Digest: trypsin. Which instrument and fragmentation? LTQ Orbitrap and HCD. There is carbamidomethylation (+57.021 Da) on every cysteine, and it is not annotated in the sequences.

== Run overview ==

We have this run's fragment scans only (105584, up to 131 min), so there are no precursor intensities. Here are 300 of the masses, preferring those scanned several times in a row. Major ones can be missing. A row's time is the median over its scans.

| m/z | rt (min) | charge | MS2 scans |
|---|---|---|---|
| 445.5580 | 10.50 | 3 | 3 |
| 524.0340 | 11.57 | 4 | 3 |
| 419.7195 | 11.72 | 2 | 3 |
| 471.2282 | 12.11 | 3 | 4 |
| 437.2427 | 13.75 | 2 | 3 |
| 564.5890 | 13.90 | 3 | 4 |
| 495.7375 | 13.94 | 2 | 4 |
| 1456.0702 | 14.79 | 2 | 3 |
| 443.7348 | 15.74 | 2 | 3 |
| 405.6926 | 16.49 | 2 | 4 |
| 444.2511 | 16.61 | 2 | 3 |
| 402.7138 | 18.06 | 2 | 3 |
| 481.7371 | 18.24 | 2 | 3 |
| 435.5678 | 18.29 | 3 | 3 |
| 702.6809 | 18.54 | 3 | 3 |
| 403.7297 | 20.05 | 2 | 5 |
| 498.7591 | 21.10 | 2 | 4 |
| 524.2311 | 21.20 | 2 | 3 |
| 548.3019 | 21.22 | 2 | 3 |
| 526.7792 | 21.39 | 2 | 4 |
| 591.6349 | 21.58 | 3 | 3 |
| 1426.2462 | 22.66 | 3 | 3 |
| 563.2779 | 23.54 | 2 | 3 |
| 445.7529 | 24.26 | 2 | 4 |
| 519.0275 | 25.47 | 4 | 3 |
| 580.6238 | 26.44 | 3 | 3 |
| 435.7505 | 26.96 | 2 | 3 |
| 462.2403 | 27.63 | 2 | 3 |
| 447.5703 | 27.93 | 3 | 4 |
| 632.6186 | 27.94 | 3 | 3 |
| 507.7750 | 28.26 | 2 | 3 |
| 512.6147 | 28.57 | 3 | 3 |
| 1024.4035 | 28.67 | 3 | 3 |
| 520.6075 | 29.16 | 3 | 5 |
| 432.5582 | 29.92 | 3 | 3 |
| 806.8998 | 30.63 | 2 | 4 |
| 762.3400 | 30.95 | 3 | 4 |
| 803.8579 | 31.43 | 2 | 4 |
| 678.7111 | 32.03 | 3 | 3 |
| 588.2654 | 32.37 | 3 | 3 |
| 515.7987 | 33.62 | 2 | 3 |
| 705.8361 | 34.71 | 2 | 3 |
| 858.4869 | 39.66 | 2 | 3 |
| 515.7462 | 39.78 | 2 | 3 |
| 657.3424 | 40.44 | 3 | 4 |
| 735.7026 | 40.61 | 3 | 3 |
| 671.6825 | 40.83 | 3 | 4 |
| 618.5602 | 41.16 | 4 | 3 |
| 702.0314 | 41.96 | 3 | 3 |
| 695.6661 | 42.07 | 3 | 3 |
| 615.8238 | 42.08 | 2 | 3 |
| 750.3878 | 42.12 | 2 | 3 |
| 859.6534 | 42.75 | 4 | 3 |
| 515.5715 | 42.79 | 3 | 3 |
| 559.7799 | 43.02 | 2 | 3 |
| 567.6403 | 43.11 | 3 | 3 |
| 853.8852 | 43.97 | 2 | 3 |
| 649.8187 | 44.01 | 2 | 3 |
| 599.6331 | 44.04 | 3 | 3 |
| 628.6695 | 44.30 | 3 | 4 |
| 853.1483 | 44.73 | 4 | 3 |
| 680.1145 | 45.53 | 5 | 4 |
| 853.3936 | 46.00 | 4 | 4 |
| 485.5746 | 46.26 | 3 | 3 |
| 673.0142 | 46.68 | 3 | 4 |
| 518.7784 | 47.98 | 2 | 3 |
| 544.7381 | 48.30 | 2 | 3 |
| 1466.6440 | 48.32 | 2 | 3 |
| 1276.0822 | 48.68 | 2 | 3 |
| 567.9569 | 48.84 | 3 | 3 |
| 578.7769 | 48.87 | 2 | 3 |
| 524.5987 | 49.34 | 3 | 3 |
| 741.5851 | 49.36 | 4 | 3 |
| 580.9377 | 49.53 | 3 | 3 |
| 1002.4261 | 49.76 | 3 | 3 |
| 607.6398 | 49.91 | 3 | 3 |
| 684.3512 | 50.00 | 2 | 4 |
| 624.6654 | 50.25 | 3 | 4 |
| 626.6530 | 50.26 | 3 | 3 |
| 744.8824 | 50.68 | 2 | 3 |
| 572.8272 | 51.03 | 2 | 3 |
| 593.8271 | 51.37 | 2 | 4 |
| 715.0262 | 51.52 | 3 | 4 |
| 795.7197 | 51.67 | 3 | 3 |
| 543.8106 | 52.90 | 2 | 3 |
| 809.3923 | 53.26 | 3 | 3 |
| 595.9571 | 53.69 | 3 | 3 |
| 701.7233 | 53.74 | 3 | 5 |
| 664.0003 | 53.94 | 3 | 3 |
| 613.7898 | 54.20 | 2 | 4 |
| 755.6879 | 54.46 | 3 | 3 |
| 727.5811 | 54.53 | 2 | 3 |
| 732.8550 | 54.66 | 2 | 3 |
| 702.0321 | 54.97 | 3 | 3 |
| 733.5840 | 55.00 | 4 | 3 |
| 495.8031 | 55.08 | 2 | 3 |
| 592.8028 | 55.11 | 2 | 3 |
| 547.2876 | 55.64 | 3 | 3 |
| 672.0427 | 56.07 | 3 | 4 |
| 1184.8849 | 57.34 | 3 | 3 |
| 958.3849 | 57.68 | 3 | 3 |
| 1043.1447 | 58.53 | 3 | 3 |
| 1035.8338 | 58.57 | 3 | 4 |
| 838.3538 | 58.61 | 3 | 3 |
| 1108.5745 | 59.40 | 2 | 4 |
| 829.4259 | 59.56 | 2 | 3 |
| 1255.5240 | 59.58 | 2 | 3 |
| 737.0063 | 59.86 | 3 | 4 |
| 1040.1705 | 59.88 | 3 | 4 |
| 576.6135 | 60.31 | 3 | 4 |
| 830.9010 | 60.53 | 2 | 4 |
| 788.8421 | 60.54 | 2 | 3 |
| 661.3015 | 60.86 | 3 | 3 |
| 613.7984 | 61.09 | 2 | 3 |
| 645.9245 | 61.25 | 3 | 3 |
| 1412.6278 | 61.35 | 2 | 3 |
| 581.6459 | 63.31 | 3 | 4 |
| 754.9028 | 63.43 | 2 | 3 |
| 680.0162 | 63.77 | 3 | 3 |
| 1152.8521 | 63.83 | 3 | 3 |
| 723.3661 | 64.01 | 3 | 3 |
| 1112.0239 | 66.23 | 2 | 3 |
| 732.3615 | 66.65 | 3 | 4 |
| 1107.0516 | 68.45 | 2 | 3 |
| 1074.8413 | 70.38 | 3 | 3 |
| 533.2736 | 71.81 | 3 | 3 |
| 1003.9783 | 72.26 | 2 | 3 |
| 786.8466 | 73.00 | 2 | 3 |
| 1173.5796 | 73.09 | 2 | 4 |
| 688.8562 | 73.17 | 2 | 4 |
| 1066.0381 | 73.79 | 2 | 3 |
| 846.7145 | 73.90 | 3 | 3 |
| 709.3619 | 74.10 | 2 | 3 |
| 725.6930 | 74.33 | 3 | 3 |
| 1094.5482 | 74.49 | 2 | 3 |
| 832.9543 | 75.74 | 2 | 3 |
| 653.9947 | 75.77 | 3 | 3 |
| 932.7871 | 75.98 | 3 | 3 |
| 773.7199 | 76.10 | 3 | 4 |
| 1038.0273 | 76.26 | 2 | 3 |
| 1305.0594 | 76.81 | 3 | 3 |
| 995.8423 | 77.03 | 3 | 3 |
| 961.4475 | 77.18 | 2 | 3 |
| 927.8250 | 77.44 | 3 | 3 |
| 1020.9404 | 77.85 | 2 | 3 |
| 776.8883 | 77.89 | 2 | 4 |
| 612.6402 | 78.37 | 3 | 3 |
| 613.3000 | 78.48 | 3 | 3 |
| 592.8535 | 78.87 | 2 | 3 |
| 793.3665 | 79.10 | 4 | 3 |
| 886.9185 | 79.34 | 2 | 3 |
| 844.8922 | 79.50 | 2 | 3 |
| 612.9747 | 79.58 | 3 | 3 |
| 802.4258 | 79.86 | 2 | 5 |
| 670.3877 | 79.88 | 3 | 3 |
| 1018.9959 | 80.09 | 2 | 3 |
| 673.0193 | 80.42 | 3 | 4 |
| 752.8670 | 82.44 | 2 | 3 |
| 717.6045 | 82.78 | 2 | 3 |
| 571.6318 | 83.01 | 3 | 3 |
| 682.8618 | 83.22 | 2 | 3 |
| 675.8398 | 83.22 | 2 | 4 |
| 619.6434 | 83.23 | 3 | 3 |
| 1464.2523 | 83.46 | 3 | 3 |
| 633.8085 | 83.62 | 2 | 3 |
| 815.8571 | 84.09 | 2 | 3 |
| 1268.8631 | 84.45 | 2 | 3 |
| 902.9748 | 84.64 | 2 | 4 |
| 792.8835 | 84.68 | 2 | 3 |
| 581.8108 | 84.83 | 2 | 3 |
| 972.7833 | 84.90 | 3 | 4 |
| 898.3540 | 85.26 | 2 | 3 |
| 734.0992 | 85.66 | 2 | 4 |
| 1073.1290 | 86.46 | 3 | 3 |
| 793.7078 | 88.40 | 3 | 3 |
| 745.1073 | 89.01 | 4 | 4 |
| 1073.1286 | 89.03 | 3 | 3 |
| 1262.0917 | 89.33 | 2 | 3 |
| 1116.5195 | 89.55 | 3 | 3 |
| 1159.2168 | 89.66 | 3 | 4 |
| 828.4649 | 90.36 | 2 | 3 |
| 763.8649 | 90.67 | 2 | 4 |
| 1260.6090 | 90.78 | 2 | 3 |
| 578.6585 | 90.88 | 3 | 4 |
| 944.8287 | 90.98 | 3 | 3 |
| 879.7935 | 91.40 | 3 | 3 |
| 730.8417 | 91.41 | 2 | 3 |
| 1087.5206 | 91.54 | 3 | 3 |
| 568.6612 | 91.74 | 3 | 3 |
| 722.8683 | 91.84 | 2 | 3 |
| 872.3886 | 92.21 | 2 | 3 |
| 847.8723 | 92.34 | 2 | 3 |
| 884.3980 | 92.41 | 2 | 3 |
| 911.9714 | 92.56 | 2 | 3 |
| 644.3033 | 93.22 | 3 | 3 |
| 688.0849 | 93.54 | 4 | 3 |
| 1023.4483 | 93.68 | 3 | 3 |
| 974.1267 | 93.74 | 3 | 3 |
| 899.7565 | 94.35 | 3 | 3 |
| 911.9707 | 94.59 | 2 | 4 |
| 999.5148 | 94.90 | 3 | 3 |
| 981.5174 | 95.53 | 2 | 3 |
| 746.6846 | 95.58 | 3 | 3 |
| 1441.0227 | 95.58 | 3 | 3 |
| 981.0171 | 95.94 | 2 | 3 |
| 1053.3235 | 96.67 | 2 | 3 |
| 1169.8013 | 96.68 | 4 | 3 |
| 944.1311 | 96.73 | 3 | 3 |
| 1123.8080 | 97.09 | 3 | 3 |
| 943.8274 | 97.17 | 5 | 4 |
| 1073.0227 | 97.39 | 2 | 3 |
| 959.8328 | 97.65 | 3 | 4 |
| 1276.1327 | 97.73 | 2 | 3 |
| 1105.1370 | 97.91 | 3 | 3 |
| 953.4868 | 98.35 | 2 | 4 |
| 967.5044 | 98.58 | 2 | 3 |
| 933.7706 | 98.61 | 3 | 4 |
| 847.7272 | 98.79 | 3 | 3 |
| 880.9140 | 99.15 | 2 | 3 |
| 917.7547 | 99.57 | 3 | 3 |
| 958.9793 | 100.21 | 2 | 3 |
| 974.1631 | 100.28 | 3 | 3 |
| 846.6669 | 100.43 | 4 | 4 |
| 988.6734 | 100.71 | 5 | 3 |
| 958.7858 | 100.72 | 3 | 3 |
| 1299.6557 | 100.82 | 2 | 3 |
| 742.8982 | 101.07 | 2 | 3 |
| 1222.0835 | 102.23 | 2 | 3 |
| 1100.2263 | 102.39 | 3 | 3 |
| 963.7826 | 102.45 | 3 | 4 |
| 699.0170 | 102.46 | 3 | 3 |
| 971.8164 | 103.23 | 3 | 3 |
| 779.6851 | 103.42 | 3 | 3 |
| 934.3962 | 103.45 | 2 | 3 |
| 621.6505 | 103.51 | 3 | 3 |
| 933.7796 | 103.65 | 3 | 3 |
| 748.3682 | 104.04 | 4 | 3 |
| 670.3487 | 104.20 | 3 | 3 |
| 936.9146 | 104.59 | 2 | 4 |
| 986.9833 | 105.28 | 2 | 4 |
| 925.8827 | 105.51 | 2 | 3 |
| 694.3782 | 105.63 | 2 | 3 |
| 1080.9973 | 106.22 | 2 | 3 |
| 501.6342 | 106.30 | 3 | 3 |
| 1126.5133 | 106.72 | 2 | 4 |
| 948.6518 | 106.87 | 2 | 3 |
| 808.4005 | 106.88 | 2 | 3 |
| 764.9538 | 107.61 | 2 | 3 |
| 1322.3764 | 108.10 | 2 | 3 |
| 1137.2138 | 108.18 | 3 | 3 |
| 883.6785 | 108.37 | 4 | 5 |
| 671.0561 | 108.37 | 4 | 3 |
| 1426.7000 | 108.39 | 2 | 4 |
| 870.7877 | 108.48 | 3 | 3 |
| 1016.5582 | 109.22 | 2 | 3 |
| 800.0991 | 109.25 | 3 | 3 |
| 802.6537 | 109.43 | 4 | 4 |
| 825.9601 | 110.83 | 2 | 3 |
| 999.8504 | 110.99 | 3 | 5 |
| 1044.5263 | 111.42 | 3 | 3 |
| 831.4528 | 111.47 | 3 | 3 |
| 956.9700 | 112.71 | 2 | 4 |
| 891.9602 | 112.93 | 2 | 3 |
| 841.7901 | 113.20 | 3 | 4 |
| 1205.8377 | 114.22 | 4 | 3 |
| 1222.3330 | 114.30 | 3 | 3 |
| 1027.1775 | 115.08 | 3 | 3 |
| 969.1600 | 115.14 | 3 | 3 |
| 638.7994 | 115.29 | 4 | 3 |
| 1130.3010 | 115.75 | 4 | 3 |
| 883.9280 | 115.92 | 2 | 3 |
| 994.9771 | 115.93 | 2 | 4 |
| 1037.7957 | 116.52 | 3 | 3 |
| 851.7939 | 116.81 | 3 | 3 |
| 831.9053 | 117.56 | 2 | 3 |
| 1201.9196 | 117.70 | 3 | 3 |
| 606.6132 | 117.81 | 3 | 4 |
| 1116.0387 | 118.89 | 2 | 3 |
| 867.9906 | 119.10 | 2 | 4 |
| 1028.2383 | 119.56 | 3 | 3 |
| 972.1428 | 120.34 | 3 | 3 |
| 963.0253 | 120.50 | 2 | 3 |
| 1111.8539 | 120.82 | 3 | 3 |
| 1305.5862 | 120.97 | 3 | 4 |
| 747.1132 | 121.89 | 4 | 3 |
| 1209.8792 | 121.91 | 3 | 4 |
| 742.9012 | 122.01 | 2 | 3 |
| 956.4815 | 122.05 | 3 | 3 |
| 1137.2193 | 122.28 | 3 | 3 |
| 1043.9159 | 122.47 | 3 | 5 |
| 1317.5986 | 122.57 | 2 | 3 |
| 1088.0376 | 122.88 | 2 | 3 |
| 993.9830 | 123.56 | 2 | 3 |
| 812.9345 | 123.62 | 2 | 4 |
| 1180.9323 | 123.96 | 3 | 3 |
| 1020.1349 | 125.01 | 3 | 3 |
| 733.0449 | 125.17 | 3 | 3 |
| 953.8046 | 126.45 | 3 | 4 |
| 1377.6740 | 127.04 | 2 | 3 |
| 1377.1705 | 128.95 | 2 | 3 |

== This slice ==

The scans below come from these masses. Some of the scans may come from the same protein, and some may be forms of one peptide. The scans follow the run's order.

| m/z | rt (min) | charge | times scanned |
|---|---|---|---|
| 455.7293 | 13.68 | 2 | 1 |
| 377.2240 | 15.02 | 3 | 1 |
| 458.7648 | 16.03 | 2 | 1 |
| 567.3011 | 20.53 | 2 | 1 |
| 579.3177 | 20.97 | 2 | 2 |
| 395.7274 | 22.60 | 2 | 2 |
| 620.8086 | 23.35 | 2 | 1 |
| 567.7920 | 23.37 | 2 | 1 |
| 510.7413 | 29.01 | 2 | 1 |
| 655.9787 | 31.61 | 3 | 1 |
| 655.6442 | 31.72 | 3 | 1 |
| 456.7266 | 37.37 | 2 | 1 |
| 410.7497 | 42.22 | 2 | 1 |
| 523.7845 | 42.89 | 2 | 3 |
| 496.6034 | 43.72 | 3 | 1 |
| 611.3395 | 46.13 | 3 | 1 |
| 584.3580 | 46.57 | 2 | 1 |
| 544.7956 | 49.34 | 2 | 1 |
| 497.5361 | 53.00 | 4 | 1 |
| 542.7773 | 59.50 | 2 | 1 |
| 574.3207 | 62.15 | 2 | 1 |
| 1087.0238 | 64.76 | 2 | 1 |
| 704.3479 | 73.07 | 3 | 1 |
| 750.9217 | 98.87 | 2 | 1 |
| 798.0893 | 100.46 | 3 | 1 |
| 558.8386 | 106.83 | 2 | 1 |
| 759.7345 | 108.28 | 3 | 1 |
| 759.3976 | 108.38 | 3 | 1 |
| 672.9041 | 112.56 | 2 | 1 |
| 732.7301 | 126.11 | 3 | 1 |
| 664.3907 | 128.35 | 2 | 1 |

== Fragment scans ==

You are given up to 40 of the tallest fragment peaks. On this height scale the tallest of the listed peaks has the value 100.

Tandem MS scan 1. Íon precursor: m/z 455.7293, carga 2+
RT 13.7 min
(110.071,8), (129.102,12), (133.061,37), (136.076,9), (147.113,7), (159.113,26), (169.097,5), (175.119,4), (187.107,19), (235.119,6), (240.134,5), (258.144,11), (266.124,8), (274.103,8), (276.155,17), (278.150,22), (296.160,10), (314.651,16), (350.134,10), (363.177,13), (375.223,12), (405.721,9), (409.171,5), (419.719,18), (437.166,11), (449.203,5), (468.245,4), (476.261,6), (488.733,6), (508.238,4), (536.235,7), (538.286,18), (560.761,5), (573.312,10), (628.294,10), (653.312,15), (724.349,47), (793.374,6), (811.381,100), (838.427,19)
Ions assigned: 811.381 y7, 724.349 y6, 159.113 a2, 187.107 b2, 538.286 y4, 276.155 y2, 653.312 y5, 375.223 y3, 129.102 y1-H2O, 437.166 internal SADY, 258.144 b3, 350.134 internal ADY, 136.076 immonium Y, 274.103 internal SAD, 147.113 y1, 536.235 b5, 793.374 y7-H2O, 169.097 b2-H2O, 240.134 b3-H2O, 449.203 internal ADYV, 508.238 a5
Proposed sequence: VSADYVEK, very strong

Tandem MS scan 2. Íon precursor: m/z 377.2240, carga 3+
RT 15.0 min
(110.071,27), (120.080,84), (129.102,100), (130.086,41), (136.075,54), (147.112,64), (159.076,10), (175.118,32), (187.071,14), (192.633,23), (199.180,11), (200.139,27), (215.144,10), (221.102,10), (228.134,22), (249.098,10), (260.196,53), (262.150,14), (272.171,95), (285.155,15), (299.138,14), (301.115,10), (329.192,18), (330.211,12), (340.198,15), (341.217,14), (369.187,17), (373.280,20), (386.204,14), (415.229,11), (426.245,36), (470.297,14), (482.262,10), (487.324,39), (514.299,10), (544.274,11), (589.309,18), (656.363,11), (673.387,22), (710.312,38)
Ions assigned: 129.102 y1-H2O, 147.112 y1, 260.196 y2, 130.086 y1-NH3, 487.324 y4, 673.387 y6, 373.280 y3, 470.297 y4-NH3, 341.217 internal NLL, 656.363 y6-NH3, 301.115 internal GEN, 514.299 b6
Proposed sequence: VKGATGENLLK, very strong

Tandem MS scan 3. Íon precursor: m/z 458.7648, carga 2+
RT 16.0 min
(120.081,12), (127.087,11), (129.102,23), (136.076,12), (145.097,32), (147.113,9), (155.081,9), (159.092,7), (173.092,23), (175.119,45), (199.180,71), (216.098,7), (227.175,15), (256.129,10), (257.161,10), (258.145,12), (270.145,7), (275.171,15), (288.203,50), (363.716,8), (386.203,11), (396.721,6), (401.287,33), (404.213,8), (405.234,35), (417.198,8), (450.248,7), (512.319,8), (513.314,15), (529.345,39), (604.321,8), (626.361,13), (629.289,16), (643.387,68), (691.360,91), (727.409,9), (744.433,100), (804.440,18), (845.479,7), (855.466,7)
Ions assigned: 744.433 y6, 199.180 internal LI-CO, 643.387 y5, 288.203 y2, 175.119 y1, 529.345 y4, 401.287 y3, 145.097 a2, 173.092 b2, 227.175 internal LI, 626.361 y5-NH3, 256.129 b3-H2O, 155.081 b2-H2O, 727.409 y6-NH3, 512.319 y4-NH3, 363.716 y6-H2O++, 216.098 internal TN, 845.479 y7, 450.248 prec-NH3++
Proposed sequence: ATTNQLIR, very strong

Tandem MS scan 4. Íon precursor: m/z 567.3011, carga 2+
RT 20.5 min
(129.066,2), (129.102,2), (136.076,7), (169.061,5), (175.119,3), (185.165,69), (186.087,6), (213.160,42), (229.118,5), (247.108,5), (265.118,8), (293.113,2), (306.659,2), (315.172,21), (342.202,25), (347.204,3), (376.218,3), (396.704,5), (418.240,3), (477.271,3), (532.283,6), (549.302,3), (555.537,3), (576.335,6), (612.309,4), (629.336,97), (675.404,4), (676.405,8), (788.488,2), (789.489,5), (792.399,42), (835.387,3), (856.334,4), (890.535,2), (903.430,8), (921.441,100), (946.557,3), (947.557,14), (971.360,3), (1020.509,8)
Ions assigned: 921.441 y8, 629.336 y6, 185.165 a2, 792.399 y7, 213.160 b2, 342.202 b3, 315.172 y6++, 903.430 y8-H2O, 265.118 internal EY-CO, 1020.509 y9, 136.076 immonium Y, 186.087 internal NA, 532.283 y5, 229.118 internal VE, 396.704 y7++, 612.309 y6-NH3, 175.119 y1, 418.240 y4, 347.204 y3, 306.659 y6-NH3++, 293.113 internal EY
Proposed sequence: LVEYPNATAR, very strong

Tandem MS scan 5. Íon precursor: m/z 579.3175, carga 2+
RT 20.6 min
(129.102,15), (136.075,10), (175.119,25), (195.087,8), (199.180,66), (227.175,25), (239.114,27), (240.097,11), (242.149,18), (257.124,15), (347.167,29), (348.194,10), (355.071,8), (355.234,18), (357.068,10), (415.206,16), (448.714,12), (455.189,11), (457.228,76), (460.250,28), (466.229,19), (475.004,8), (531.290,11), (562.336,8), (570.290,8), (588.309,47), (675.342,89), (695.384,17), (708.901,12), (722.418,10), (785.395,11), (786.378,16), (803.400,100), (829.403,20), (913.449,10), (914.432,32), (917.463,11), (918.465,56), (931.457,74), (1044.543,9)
Ions assigned: 803.400 y8, 675.342 y7, 457.228 y9-H2O++, 931.457 y9, 199.180 a2, 588.309 y6, 914.432 y9-NH3, 347.167 y3, 460.250 y4, 227.175 b2, 175.119 y1, 466.229 y9++, 242.149 internal LQ, 355.234 b3, 786.378 y8-NH3, 257.124 internal QQ, 785.395 y8-H2O, 531.290 y5, 913.449 y9-H2O, 1044.543 y10
Proposed sequence: LLQQSGALGDR, very strong

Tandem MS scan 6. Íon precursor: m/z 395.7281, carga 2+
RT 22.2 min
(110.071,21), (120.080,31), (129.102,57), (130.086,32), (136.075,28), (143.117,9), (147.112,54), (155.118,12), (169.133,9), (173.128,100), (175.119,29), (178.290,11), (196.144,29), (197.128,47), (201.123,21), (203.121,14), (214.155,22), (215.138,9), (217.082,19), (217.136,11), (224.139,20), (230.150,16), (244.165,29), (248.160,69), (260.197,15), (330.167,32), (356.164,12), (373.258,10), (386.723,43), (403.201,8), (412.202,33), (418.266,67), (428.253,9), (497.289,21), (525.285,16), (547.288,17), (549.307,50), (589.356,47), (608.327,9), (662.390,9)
Ions assigned: 248.160 y2, 418.266 y4, 129.102 y1-H2O, 147.112 y1, 549.307 y5, 197.128 internal IT-H2O, 386.723 prec-H2O++, 412.202 b4-H2O, 130.086 y1-NH3, 214.155 a2, 201.123 y4-NH3++, 224.139 b2-H2O, 525.285 b5-H2O, 230.150 y2-H2O, 356.164 b3-NH3, 662.390 y6, 215.138 internal IT, 403.201 internal MGIT
Proposed sequence: QLMGITK, very strong

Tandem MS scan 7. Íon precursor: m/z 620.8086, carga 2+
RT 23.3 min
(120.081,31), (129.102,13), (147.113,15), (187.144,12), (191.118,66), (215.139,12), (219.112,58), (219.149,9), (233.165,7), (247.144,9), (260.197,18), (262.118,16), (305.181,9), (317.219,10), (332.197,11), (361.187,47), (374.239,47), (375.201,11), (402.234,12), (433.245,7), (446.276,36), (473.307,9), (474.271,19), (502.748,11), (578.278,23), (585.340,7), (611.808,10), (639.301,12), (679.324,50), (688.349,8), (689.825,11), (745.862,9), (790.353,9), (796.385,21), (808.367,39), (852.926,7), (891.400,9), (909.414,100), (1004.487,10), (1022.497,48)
Ions assigned: 909.414 y9, 191.118 a2, 219.112 b2, 679.324 y7, 1022.497 y10, 808.367 y8, 120.081 immonium F, 578.278 y6, 147.113 y1, 129.102 y1-H2O, 215.139 internal LT, 187.144 internal LT-CO, 332.197 b3, 502.748 y10-H2O++, 1004.487 y10-H2O, 790.353 y8-H2O, 305.181 y3, 891.400 y9-H2O, 433.245 b4
Proposed sequence: AFLTETGSESAK, very strong

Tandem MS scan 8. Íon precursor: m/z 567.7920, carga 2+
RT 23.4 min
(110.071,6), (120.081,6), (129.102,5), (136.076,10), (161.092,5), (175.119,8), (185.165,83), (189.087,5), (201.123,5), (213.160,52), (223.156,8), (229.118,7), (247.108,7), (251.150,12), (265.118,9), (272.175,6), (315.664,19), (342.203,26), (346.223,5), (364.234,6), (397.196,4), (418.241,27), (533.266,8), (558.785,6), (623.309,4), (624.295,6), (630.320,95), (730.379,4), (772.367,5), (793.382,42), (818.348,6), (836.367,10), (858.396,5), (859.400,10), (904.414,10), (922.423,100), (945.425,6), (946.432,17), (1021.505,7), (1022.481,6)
Against scan 4, this peptide measures about 0.98 Da heavier. Shared peaks include scan 4's b2, b3, y1 and y4. Shifted by that mass, divided by the ion's charge: that scan's y5 to 533.266, y6 to 630.320, y6++ to 315.664, y7 to 793.382, y7++ to 397.196.
Ions assigned: 922.423 y8, 630.320 y6, 185.165 a2, 213.160 b2, 793.382 y7, 418.241 y4, 342.203 b3, 315.664 y6++, 136.076 immonium Y, 904.414 y8-H2O, 533.266 y5, 175.119 y1, 229.118 internal VE, 558.785 prec-H2O++, 201.123 internal VE-CO, 397.196 y7++
Proposed sequence: LVEYPN[+0.9840]ATAR, very strong

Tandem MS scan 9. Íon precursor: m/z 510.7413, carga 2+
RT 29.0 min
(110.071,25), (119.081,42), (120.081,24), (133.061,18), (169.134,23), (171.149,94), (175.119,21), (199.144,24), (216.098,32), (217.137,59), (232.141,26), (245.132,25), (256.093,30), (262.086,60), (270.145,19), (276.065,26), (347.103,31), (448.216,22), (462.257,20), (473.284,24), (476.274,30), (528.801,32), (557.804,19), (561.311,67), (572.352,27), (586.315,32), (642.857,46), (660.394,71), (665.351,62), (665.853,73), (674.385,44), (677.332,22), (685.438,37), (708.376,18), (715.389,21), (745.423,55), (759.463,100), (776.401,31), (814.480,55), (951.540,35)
Ions assigned: 745.423 y7, 674.385 y6, 216.098 y4-NH3++, 347.103 b3, 232.141 y2, 276.065 b2, 448.216 y4, 175.119 y1
Proposed sequence: DCALITDGR, very strong

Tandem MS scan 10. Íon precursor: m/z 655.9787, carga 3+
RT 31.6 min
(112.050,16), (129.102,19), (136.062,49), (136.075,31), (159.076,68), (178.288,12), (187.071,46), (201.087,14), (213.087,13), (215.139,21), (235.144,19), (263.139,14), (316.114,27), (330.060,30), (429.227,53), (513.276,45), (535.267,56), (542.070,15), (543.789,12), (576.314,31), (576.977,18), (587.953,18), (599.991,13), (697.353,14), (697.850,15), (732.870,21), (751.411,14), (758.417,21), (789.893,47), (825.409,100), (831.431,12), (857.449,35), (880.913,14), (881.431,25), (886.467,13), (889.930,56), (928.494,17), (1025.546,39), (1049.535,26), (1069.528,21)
Ions assigned: 825.409 y14++, 159.076 a2, 889.930 y15++, 789.893 y13++, 187.071 b2, 316.114 b3, 732.870 y12++, 129.102 y1-H2O, 697.850 y11++ M+1, 697.353 y11++
Proposed sequence: DAEANAEEDRKFEELAK picked at isotope +1, strong

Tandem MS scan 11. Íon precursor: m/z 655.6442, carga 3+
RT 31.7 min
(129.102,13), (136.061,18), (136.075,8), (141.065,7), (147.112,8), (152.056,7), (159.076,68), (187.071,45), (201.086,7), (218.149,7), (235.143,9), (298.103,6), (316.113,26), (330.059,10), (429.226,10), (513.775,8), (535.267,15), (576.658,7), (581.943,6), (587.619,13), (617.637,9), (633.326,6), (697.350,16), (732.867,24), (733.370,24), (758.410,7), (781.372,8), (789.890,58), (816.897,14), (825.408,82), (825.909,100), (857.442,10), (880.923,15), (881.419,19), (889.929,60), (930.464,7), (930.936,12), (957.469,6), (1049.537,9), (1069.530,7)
Ions assigned: 825.909 y14++ M+1, 825.408 y14++, 159.076 a2, 889.929 y15++, 789.890 y13++, 187.071 b2, 316.113 b3, 733.370 y12++ M+1, 732.867 y12++, 881.419 y15-NH3++, 697.350 y11++, 880.923 y15-H2O++, 816.897 y14-NH3++, 129.102 y1-H2O, 781.372 y13-NH3++, 147.112 y1, 218.149 y2, 201.086 internal AE, 298.103 b3-H2O
Proposed sequence: DAEANAEEDRKFEELAK, strong

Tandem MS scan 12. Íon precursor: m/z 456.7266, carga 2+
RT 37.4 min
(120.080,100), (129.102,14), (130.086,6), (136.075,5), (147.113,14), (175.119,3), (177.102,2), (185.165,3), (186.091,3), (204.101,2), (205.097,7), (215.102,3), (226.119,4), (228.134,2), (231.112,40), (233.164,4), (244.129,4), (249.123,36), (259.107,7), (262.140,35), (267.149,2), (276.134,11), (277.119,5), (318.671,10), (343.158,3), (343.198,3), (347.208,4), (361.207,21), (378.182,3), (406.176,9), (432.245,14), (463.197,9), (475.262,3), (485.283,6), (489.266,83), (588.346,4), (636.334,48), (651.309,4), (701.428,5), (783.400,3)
Ions assigned: 120.080 immonium F, 489.266 y5, 636.334 y6, 249.123 a2, 262.140 y2, 361.207 y3, 147.113 y1, 432.245 y4, 129.102 y1-H2O, 276.134 internal FGA, 318.671 y6++, 406.176 b3-H2O, 463.197 b4-H2O, 259.107 b2-H2O, 205.097 internal FG, 130.086 y1-NH3, 277.119 b2, 244.129 y2-H2O, 651.309 b6, 343.158 internal GAVD, 215.102 internal VD, 783.400 y7, 343.198 y3-H2O, 228.134 internal GAV, 177.102 internal FG-CO
Proposed sequence: EFFGAVDK, very strong

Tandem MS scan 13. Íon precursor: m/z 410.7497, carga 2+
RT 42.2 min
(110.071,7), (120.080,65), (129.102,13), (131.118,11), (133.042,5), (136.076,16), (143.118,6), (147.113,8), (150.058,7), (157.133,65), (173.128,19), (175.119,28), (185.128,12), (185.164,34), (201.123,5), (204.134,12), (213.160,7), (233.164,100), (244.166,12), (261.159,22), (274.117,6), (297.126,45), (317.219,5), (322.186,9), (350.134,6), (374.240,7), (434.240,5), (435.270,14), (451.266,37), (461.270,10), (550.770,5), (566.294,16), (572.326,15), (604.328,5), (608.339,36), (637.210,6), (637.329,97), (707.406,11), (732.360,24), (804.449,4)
Ions assigned: 120.080 immonium F, 608.339 y6, 185.164 a2, 129.102 y1-H2O, 204.134 y2, 707.406 y7, 461.270 y5, 147.113 y1, 213.160 b2, 374.240 y4, 317.219 y3
Proposed sequence: IVFSGLGK, very strong

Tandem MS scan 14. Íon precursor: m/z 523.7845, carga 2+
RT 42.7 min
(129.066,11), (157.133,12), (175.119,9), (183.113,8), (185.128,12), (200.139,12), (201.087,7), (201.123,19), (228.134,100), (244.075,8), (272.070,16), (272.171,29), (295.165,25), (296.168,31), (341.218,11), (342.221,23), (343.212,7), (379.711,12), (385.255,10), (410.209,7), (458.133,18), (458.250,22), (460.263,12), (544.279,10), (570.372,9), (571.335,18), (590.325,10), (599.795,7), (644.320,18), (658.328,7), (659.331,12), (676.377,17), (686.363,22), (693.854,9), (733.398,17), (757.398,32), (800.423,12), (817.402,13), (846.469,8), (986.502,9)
Ions assigned: 676.377 y6, 733.398 y7, 175.119 y1, 201.087 b2, 343.212 y3
Proposed sequence: EALGGYLPAR, strong

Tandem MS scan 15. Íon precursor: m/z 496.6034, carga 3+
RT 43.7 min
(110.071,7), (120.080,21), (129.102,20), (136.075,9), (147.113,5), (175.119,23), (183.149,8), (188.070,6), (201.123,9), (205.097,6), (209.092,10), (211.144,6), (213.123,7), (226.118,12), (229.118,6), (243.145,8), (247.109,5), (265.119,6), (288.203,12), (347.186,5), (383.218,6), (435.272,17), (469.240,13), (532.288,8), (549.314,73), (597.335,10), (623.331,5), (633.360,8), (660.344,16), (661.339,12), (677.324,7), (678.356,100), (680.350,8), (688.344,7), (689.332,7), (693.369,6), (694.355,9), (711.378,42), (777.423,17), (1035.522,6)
Ions assigned: 678.356 y5, 549.314 y4, 711.378 b7, 175.119 y1, 120.080 immonium F, 435.272 y3, 777.423 y6, 660.344 y5-H2O, 469.240 internal PIGSN, 226.118 b2-NH3, 288.203 y2, 597.335 b6, 201.123 internal VE-CO, 694.355 b7-NH3, 532.288 y4-NH3, 243.145 b2, 183.149 internal PI-CO, 693.369 b7-H2O, 211.144 internal PI, 1035.522 y9, 229.118 internal VE, 347.186 b7-H2O++, 623.331 y11++
Proposed sequence: NKPIGSNVENFIR, strong

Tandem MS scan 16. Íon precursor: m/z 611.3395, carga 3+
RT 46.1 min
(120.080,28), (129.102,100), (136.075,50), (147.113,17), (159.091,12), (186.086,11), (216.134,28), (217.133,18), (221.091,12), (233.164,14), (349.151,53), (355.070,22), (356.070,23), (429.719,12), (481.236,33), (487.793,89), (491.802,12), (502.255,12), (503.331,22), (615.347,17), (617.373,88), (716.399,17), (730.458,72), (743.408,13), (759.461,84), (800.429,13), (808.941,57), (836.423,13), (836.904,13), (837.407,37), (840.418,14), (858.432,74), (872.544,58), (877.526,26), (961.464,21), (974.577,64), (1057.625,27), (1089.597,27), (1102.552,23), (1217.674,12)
Ions assigned: 129.102 y1-H2O, 487.793 y8++, 617.373 y5, 858.432 b8, 730.458 y6, 974.577 y8, 808.941 y14++, 120.080 immonium F, 216.134 b2, 1089.597 y9, 877.526 y7, 1102.552 b10, 503.331 y4, 147.113 y1, 615.347 b6, 716.399 y12++, 840.418 b8-H2O, 800.429 y14-NH3++, 743.408 b7, 429.719 b8++, 1217.674 y10, 186.086 internal GQ
Proposed sequence: SKGQTLQDPFLNSLRK, very strong
Another precursor seems to contribute: YGQISEVVVVK [z=2] - 221.091 b2, 349.151 b3, 759.461 y7, 872.544 y8, 1057.625 y10

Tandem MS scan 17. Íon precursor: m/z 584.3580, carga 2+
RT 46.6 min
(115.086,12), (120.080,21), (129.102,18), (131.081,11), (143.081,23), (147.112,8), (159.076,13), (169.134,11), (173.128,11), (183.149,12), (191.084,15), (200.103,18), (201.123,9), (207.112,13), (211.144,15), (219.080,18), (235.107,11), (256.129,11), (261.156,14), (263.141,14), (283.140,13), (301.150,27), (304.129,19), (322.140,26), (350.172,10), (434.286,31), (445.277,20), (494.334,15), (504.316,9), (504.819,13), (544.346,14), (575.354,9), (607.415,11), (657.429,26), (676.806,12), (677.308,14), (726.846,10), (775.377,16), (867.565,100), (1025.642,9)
Ions assigned: 867.565 y8, 434.286 y8++, 301.150 b4, 657.429 y6, 143.081 b2, 445.277 y4, 129.102 y1-H2O, 200.103 b3, 211.144 internal PI, 494.334 internal PIIVA, 544.346 y5, 261.156 y2, 159.076 internal GT, 283.140 b4-H2O, 183.149 internal PI-CO, 115.086 a2, 607.415 internal PIIVAI, 131.081 internal GT-CO, 256.129 internal GTP, 575.354 prec-H2O++, 504.316 y10-H2O++, 1025.642 y10, 147.112 y1
Proposed sequence: AAGTPIIVAINK, very strong

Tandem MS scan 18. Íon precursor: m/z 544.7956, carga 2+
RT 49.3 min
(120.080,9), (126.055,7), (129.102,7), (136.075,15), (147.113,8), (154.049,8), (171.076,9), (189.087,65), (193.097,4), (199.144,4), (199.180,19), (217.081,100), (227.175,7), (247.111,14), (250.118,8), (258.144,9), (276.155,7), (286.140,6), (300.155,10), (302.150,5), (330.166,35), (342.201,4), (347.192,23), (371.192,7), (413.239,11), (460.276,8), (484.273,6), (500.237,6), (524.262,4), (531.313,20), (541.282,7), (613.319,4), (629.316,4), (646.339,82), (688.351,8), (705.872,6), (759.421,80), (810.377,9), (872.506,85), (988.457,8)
Ions assigned: 217.081 b2, 872.506 y8, 646.339 y6, 759.421 y7, 189.087 a2, 330.166 b3, 347.192 y3, 531.313 y5, 199.180 internal LI-CO, 413.239 internal LIDA, 300.155 internal IDA, 258.144 y2-H2O, 147.113 y1, 460.276 y4, 227.175 internal LI, 276.155 y2, 129.102 y1-H2O, 371.192 internal DAIA, 629.316 b6, 342.201 internal LID
Proposed sequence: SELIDAIAEK, very strong
Another precursor seems to contribute: LGDVYVNDAFGTAHR [z=3] - 286.140 b3, 541.282 y5, 688.351 y6, 988.457 y9

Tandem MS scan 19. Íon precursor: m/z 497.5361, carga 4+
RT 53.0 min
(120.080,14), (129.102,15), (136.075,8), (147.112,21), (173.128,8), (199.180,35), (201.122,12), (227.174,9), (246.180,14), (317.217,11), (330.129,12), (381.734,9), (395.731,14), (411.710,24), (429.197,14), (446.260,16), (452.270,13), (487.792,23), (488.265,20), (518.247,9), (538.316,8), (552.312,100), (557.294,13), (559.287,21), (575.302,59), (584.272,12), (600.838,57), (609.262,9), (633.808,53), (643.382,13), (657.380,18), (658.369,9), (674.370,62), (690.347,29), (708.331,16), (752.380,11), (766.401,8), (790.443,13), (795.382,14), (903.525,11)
Ions assigned: 552.312 b10++, 674.370 y6, 575.302 y5, 600.838 b11++, 487.792 b9++, 147.112 y1, 657.380 b12++, 446.260 y4, 129.102 y1-H2O, 429.197 internal VEEA, 246.180 y2, 395.731 b7++, 452.270 b8++, 557.294 y5-H2O, 330.129 internal EEA, 317.217 y3
Proposed sequence: IALKNP[+15.9949]HLAEPLVEEAVK, very weak; else IALKNPH[+15.9949]LAEPLVEEAVK, very weak
The peaks do not settle the modification site.

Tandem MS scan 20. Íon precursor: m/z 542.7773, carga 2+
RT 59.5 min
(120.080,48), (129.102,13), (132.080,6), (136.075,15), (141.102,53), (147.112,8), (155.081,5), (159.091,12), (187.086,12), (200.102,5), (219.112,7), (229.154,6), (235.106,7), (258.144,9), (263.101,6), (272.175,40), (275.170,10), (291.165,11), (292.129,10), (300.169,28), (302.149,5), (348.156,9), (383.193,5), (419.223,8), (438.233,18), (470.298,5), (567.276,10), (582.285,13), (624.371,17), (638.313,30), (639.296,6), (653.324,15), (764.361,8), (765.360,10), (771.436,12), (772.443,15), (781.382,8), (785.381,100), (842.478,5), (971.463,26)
Ions assigned: 785.381 y6, 120.080 immonium F, 272.175 a2, 638.313 y5, 300.169 b2, 971.463 y7, 438.233 y3, 136.075 immonium Y, 129.102 y1-H2O, 159.091 immonium W, 292.129 internal YQ, 567.276 y4, 275.170 y2, 348.156 internal FAE, 258.144 y2-NH3, 147.112 y1, 219.112 internal FA
Proposed sequence: IWFAEYQK, very strong

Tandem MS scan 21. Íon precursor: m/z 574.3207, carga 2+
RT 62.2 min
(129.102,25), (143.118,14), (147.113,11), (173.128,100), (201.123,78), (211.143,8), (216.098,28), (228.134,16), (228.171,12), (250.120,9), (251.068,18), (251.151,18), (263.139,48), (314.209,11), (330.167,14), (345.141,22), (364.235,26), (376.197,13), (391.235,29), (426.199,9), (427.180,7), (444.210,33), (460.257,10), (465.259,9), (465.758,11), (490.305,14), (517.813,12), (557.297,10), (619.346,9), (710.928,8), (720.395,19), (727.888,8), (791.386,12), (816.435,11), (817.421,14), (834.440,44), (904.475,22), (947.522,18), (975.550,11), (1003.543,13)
Ions assigned: 173.128 a2, 201.123 b2, 263.139 y2, 834.440 y7, 444.210 internal NTEV, 391.235 y3, 216.098 internal NT, 345.141 internal NTE, 720.395 y6, 947.522 y8, 228.134 internal IN, 490.305 y4, 817.421 y7-NH3, 330.167 internal TEV, 228.171 internal VK, 816.435 y7-H2O, 465.758 y8-H2O++ M+1, 314.209 b3, 465.259 y8-H2O++, 619.346 y5
Proposed sequence: SLINTEVKPF, very strong

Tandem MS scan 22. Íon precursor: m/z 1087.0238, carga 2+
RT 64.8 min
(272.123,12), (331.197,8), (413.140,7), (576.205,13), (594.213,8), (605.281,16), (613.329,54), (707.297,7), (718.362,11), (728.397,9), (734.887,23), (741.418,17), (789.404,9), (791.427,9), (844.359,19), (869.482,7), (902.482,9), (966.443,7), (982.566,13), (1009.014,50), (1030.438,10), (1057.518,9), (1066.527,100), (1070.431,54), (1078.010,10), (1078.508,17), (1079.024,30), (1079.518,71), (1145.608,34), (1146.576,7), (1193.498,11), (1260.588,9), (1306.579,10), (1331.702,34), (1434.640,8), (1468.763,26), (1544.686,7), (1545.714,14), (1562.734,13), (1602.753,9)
Ions assigned: 1078.508 prec-NH3++, 605.281 y5, 1545.714 y15, 272.123 b3, 718.362 y6, 1078.010 prec-H2O++, 902.482 y8, 1260.588 y12, 789.404 y7, 1602.753 y16
Proposed sequence: GDVLADGPSTDGGELALGQNMR, strong

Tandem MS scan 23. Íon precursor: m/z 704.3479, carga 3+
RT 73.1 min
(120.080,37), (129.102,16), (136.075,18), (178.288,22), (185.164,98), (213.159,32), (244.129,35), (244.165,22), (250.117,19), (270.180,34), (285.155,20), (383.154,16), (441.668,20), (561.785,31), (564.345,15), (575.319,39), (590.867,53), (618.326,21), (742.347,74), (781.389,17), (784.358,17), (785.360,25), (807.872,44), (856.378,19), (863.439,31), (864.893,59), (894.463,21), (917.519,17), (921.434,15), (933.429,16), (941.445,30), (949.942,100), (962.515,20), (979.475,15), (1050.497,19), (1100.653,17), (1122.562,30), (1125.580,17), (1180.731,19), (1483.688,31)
Ions assigned: 949.942 y17++, 185.164 a2, 742.347 y13++, 864.893 y15++, 807.872 y14++, 575.319 y5, 120.080 immonium F, 270.180 b3, 213.159 b2, 863.439 y7, 1483.688 y13, 941.445 y17-NH3++, 244.165 y2, 285.155 internal GLN, 962.515 y8, 856.378 y15-NH3++, 136.075 immonium Y, 1125.580 y9, 129.102 y1-H2O, 921.434 y16++
Proposed sequence: VLGLNMGADDYVCKPFSPK, very strong

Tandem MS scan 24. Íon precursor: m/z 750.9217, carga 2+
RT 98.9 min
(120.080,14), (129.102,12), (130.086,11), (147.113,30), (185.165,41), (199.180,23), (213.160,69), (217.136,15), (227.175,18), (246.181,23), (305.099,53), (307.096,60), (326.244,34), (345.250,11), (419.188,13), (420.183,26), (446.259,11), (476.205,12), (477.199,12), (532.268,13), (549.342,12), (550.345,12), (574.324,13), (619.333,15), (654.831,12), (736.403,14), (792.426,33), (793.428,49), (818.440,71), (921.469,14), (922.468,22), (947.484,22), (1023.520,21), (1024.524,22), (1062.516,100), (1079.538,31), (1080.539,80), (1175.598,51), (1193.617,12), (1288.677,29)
Ions assigned: 1062.516 y10, 818.440 y8, 213.160 b2, 1175.598 y11, 185.165 a2, 326.244 b3, 147.113 y1, 1288.677 y12, 199.180 internal LL-CO, 947.484 y9, 227.175 internal LL, 120.080 immonium F, 574.324 y6, 129.102 y1-H2O, 446.259 y4, 130.086 y1-NH3
Proposed sequence: VLLLDEPFGALDAK, very strong

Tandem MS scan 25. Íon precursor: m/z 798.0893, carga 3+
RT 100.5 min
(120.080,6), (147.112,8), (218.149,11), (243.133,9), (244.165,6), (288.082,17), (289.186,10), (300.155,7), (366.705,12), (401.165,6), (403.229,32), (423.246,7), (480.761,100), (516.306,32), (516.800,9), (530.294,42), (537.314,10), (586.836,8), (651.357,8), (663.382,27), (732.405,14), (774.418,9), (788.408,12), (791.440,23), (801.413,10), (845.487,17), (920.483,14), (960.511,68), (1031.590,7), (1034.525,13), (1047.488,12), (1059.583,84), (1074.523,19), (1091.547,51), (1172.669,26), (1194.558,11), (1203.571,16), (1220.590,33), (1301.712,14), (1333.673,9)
Ions assigned: -
Proposed sequence: no reliable match

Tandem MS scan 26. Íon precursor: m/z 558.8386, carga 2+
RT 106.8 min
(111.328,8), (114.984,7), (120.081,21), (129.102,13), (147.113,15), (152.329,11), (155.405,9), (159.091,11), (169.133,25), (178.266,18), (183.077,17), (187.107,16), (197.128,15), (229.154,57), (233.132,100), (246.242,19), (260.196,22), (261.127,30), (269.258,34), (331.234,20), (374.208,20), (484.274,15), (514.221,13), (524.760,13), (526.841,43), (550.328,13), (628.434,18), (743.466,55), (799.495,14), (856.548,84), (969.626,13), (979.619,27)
Ions assigned: 233.132 a2, 856.548 y8, 743.466 y7, 526.841 prec-CH4SO++, 261.127 b2, 260.196 y2, 374.208 b3, 331.234 y3, 628.434 y6, 197.128 b2-CH4SO, 147.113 y1, 129.102 y1-H2O, 550.328 prec-NH3++, 969.626 y9
Proposed sequence: M[+15.9949]LLDALLALK, very strong

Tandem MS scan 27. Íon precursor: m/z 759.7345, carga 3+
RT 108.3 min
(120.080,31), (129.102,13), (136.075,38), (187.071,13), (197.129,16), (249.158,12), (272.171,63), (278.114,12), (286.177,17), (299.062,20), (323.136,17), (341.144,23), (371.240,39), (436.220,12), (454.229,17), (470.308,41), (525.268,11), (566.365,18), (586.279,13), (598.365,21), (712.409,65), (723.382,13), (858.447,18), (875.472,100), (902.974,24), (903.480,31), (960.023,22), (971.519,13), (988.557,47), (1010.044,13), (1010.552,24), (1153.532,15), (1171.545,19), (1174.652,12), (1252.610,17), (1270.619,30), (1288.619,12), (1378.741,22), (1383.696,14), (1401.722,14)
Ions assigned: 875.472 y7, 712.409 y6, 272.171 y2, 988.557 y8, 470.308 y4, 371.240 y3, 136.075 immonium Y, 120.080 immonium F, 903.480 y16++ M+1, 1270.619 b13-H2O, 1010.552 y18++ M+1, 902.974 y16++, 341.144 b4-H2O, 1378.741 y12, 598.365 y5, 1171.545 b12-H2O, 858.447 y7-NH3, 286.177 internal ATL, 454.229 b5-H2O, 197.129 internal VP, 1383.696 b14-H2O, 1401.722 b14, 586.279 b12-H2O++, 1010.044 y18++, 187.071 b2, 278.114 internal YN, 1288.619 b13, 1174.652 y10, 525.268 b6-H2O
Proposed sequence: EGATLAFAHGFSVLYNQVVPR picked at isotope +1, very strong

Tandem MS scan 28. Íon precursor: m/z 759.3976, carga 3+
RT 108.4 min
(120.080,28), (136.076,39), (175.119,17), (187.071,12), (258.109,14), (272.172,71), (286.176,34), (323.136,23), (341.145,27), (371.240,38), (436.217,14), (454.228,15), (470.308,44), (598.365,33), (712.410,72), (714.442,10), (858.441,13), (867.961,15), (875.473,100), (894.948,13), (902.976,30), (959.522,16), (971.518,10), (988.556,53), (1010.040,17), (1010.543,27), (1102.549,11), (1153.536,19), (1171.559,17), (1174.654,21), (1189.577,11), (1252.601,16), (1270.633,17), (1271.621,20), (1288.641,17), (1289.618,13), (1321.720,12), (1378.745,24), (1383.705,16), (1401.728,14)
Ions assigned: 875.473 y7, 712.410 y6, 272.172 y2, 988.556 y8, 470.308 y4, 136.076 immonium Y, 371.240 y3, 286.176 internal ATL, 598.365 y5, 902.976 y16++, 120.080 immonium F, 341.145 b4-H2O, 1010.543 y18++ M+1, 1378.745 y12, 1174.654 y10, 1010.040 y18++, 1171.559 b12-H2O, 1270.633 b13-H2O, 175.119 y1, 1288.641 b13, 959.522 y17++, 1383.705 b14-H2O, 454.228 b5-H2O, 258.109 b3, 1401.728 b14, 858.441 y7-NH3, 894.948 b17-H2O++, 1321.720 y11, 187.071 b2, 1189.577 b12, 971.518 y8-NH3
Proposed sequence: EGATLAFAHGFSVLYNQVVPR, very strong

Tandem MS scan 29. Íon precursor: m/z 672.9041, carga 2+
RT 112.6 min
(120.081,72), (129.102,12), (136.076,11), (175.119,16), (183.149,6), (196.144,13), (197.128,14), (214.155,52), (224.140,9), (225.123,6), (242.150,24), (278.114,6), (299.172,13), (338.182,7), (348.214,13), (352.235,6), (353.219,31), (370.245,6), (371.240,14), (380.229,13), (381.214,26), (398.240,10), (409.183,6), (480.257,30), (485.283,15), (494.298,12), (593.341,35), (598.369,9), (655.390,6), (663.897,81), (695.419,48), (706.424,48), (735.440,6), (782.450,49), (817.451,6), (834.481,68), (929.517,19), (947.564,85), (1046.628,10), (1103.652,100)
Ions assigned: 1103.652 y10, 947.564 y8, 663.897 prec-H2O++, 834.481 y7, 214.155 a2, 706.424 y6, 593.341 y5, 480.257 y4, 381.214 b4-NH3, 242.150 b2, 175.119 y1, 299.172 b3, 380.229 b4-H2O, 494.298 b5-NH3, 136.076 immonium Y, 398.240 b4, 1046.628 y9, 224.140 b2-H2O, 338.182 y2, 225.123 b2-NH3, 735.440 b7-NH3, 817.451 y7-NH3, 370.245 a4
Proposed sequence: QIGVLQLIAAYR, very strong

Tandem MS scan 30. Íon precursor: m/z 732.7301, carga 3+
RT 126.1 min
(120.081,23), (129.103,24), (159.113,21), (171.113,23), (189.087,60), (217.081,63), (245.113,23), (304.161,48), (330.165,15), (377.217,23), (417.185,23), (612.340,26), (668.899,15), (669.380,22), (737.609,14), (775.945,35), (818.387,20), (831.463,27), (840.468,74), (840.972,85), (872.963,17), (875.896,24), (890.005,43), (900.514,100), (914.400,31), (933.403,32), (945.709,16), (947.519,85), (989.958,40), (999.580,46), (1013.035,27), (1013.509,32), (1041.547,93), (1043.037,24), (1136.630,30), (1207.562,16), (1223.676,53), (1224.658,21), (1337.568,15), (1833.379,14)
Ions assigned: 900.514 y8, 1041.547 y19++, 947.519 y17++, 840.972 y15++ M+1, 840.468 y15++, 1223.676 y11, 999.580 y9, 890.005 y16++, 775.945 y14++, 1136.630 y10, 831.463 y15-H2O++, 1013.035 y18++, 612.340 y11++, 171.113 b2, 417.185 b4, 330.165 internal VET
Proposed sequence: LGMDVETLLSHVGIEAELLR picked at isotope +1, very strong

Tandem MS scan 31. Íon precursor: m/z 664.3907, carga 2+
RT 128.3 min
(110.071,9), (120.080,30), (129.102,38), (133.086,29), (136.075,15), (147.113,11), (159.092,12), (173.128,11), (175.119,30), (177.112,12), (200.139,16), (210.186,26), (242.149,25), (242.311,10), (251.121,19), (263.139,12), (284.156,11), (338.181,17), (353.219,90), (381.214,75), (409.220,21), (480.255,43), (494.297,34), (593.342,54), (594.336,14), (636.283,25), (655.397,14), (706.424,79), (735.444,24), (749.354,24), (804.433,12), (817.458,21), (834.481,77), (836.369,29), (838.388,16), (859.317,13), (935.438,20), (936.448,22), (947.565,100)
Relative to scan 29, the neutral mass is about 17.03 Da lighter. Recurring here: scan 29's y1, y2, y4, y5, y6, y7 and y8. Shifted by that mass: that scan's b4 to 381.214.
Ions assigned: 947.565 y8, 353.219 a4, 706.424 y6, 834.481 y7, 381.214 b4, 593.342 y5, 480.255 y4, 494.297 b5, 175.119 y1, 242.149 internal LQ, 735.444 b7, 409.220 y3, 817.458 y7-NH3, 338.181 y2, 136.075 immonium Y
Proposed sequence: [-17.0265]-QIGVLQLIAAYR, very strong

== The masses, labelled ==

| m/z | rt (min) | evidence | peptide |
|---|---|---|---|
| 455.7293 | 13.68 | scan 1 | VSADYVEK |
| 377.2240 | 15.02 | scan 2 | VKGATGENLLK |
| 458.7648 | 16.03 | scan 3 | ATTNQLIR |
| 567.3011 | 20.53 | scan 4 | LVEYPNATAR |
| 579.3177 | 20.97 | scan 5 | LLQQSGALGDR |
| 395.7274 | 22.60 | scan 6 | QLMGITK |
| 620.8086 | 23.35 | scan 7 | AFLTETGSESAK |
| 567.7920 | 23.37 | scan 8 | LVEYPN[+0.9840]ATAR |
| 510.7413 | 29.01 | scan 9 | DCALITDGR |
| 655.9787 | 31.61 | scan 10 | DAEANAEEDRKFEELAK picked at isotope +1 |
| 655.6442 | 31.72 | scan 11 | DAEANAEEDRKFEELAK |
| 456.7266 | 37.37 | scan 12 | EFFGAVDK |
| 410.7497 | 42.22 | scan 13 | IVFSGLGK |
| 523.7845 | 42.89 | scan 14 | EALGGYLPAR |
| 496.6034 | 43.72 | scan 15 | NKPIGSNVENFIR |
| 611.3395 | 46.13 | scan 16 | SKGQTLQDPFLNSLRK |
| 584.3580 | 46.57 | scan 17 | AAGTPIIVAINK |
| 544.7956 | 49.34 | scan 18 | SELIDAIAEK |
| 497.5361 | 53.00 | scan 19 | IALKNP[+15.9949]HLAEPLVEEAVK (only a guess) |
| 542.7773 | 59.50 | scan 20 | IWFAEYQK |
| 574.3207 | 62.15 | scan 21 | SLINTEVKPF |
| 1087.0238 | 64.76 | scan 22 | GDVLADGPSTDGGELALGQNMR |
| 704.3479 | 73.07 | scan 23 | VLGLNMGADDYVCKPFSPK |
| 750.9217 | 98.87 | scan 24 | VLLLDEPFGALDAK |
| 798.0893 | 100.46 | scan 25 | no label |
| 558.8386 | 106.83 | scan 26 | M[+15.9949]LLDALLALK |
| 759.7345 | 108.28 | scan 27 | EGATLAFAHGFSVLYNQVVPR picked at isotope +1 |
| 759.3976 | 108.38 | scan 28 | EGATLAFAHGFSVLYNQVVPR |
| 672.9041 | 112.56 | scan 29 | QIGVLQLIAAYR |
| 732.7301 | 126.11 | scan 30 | LGMDVETLLSHVGIEAELLR picked at isotope +1 |
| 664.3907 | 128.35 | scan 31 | [-17.0265]-QIGVLQLIAAYR |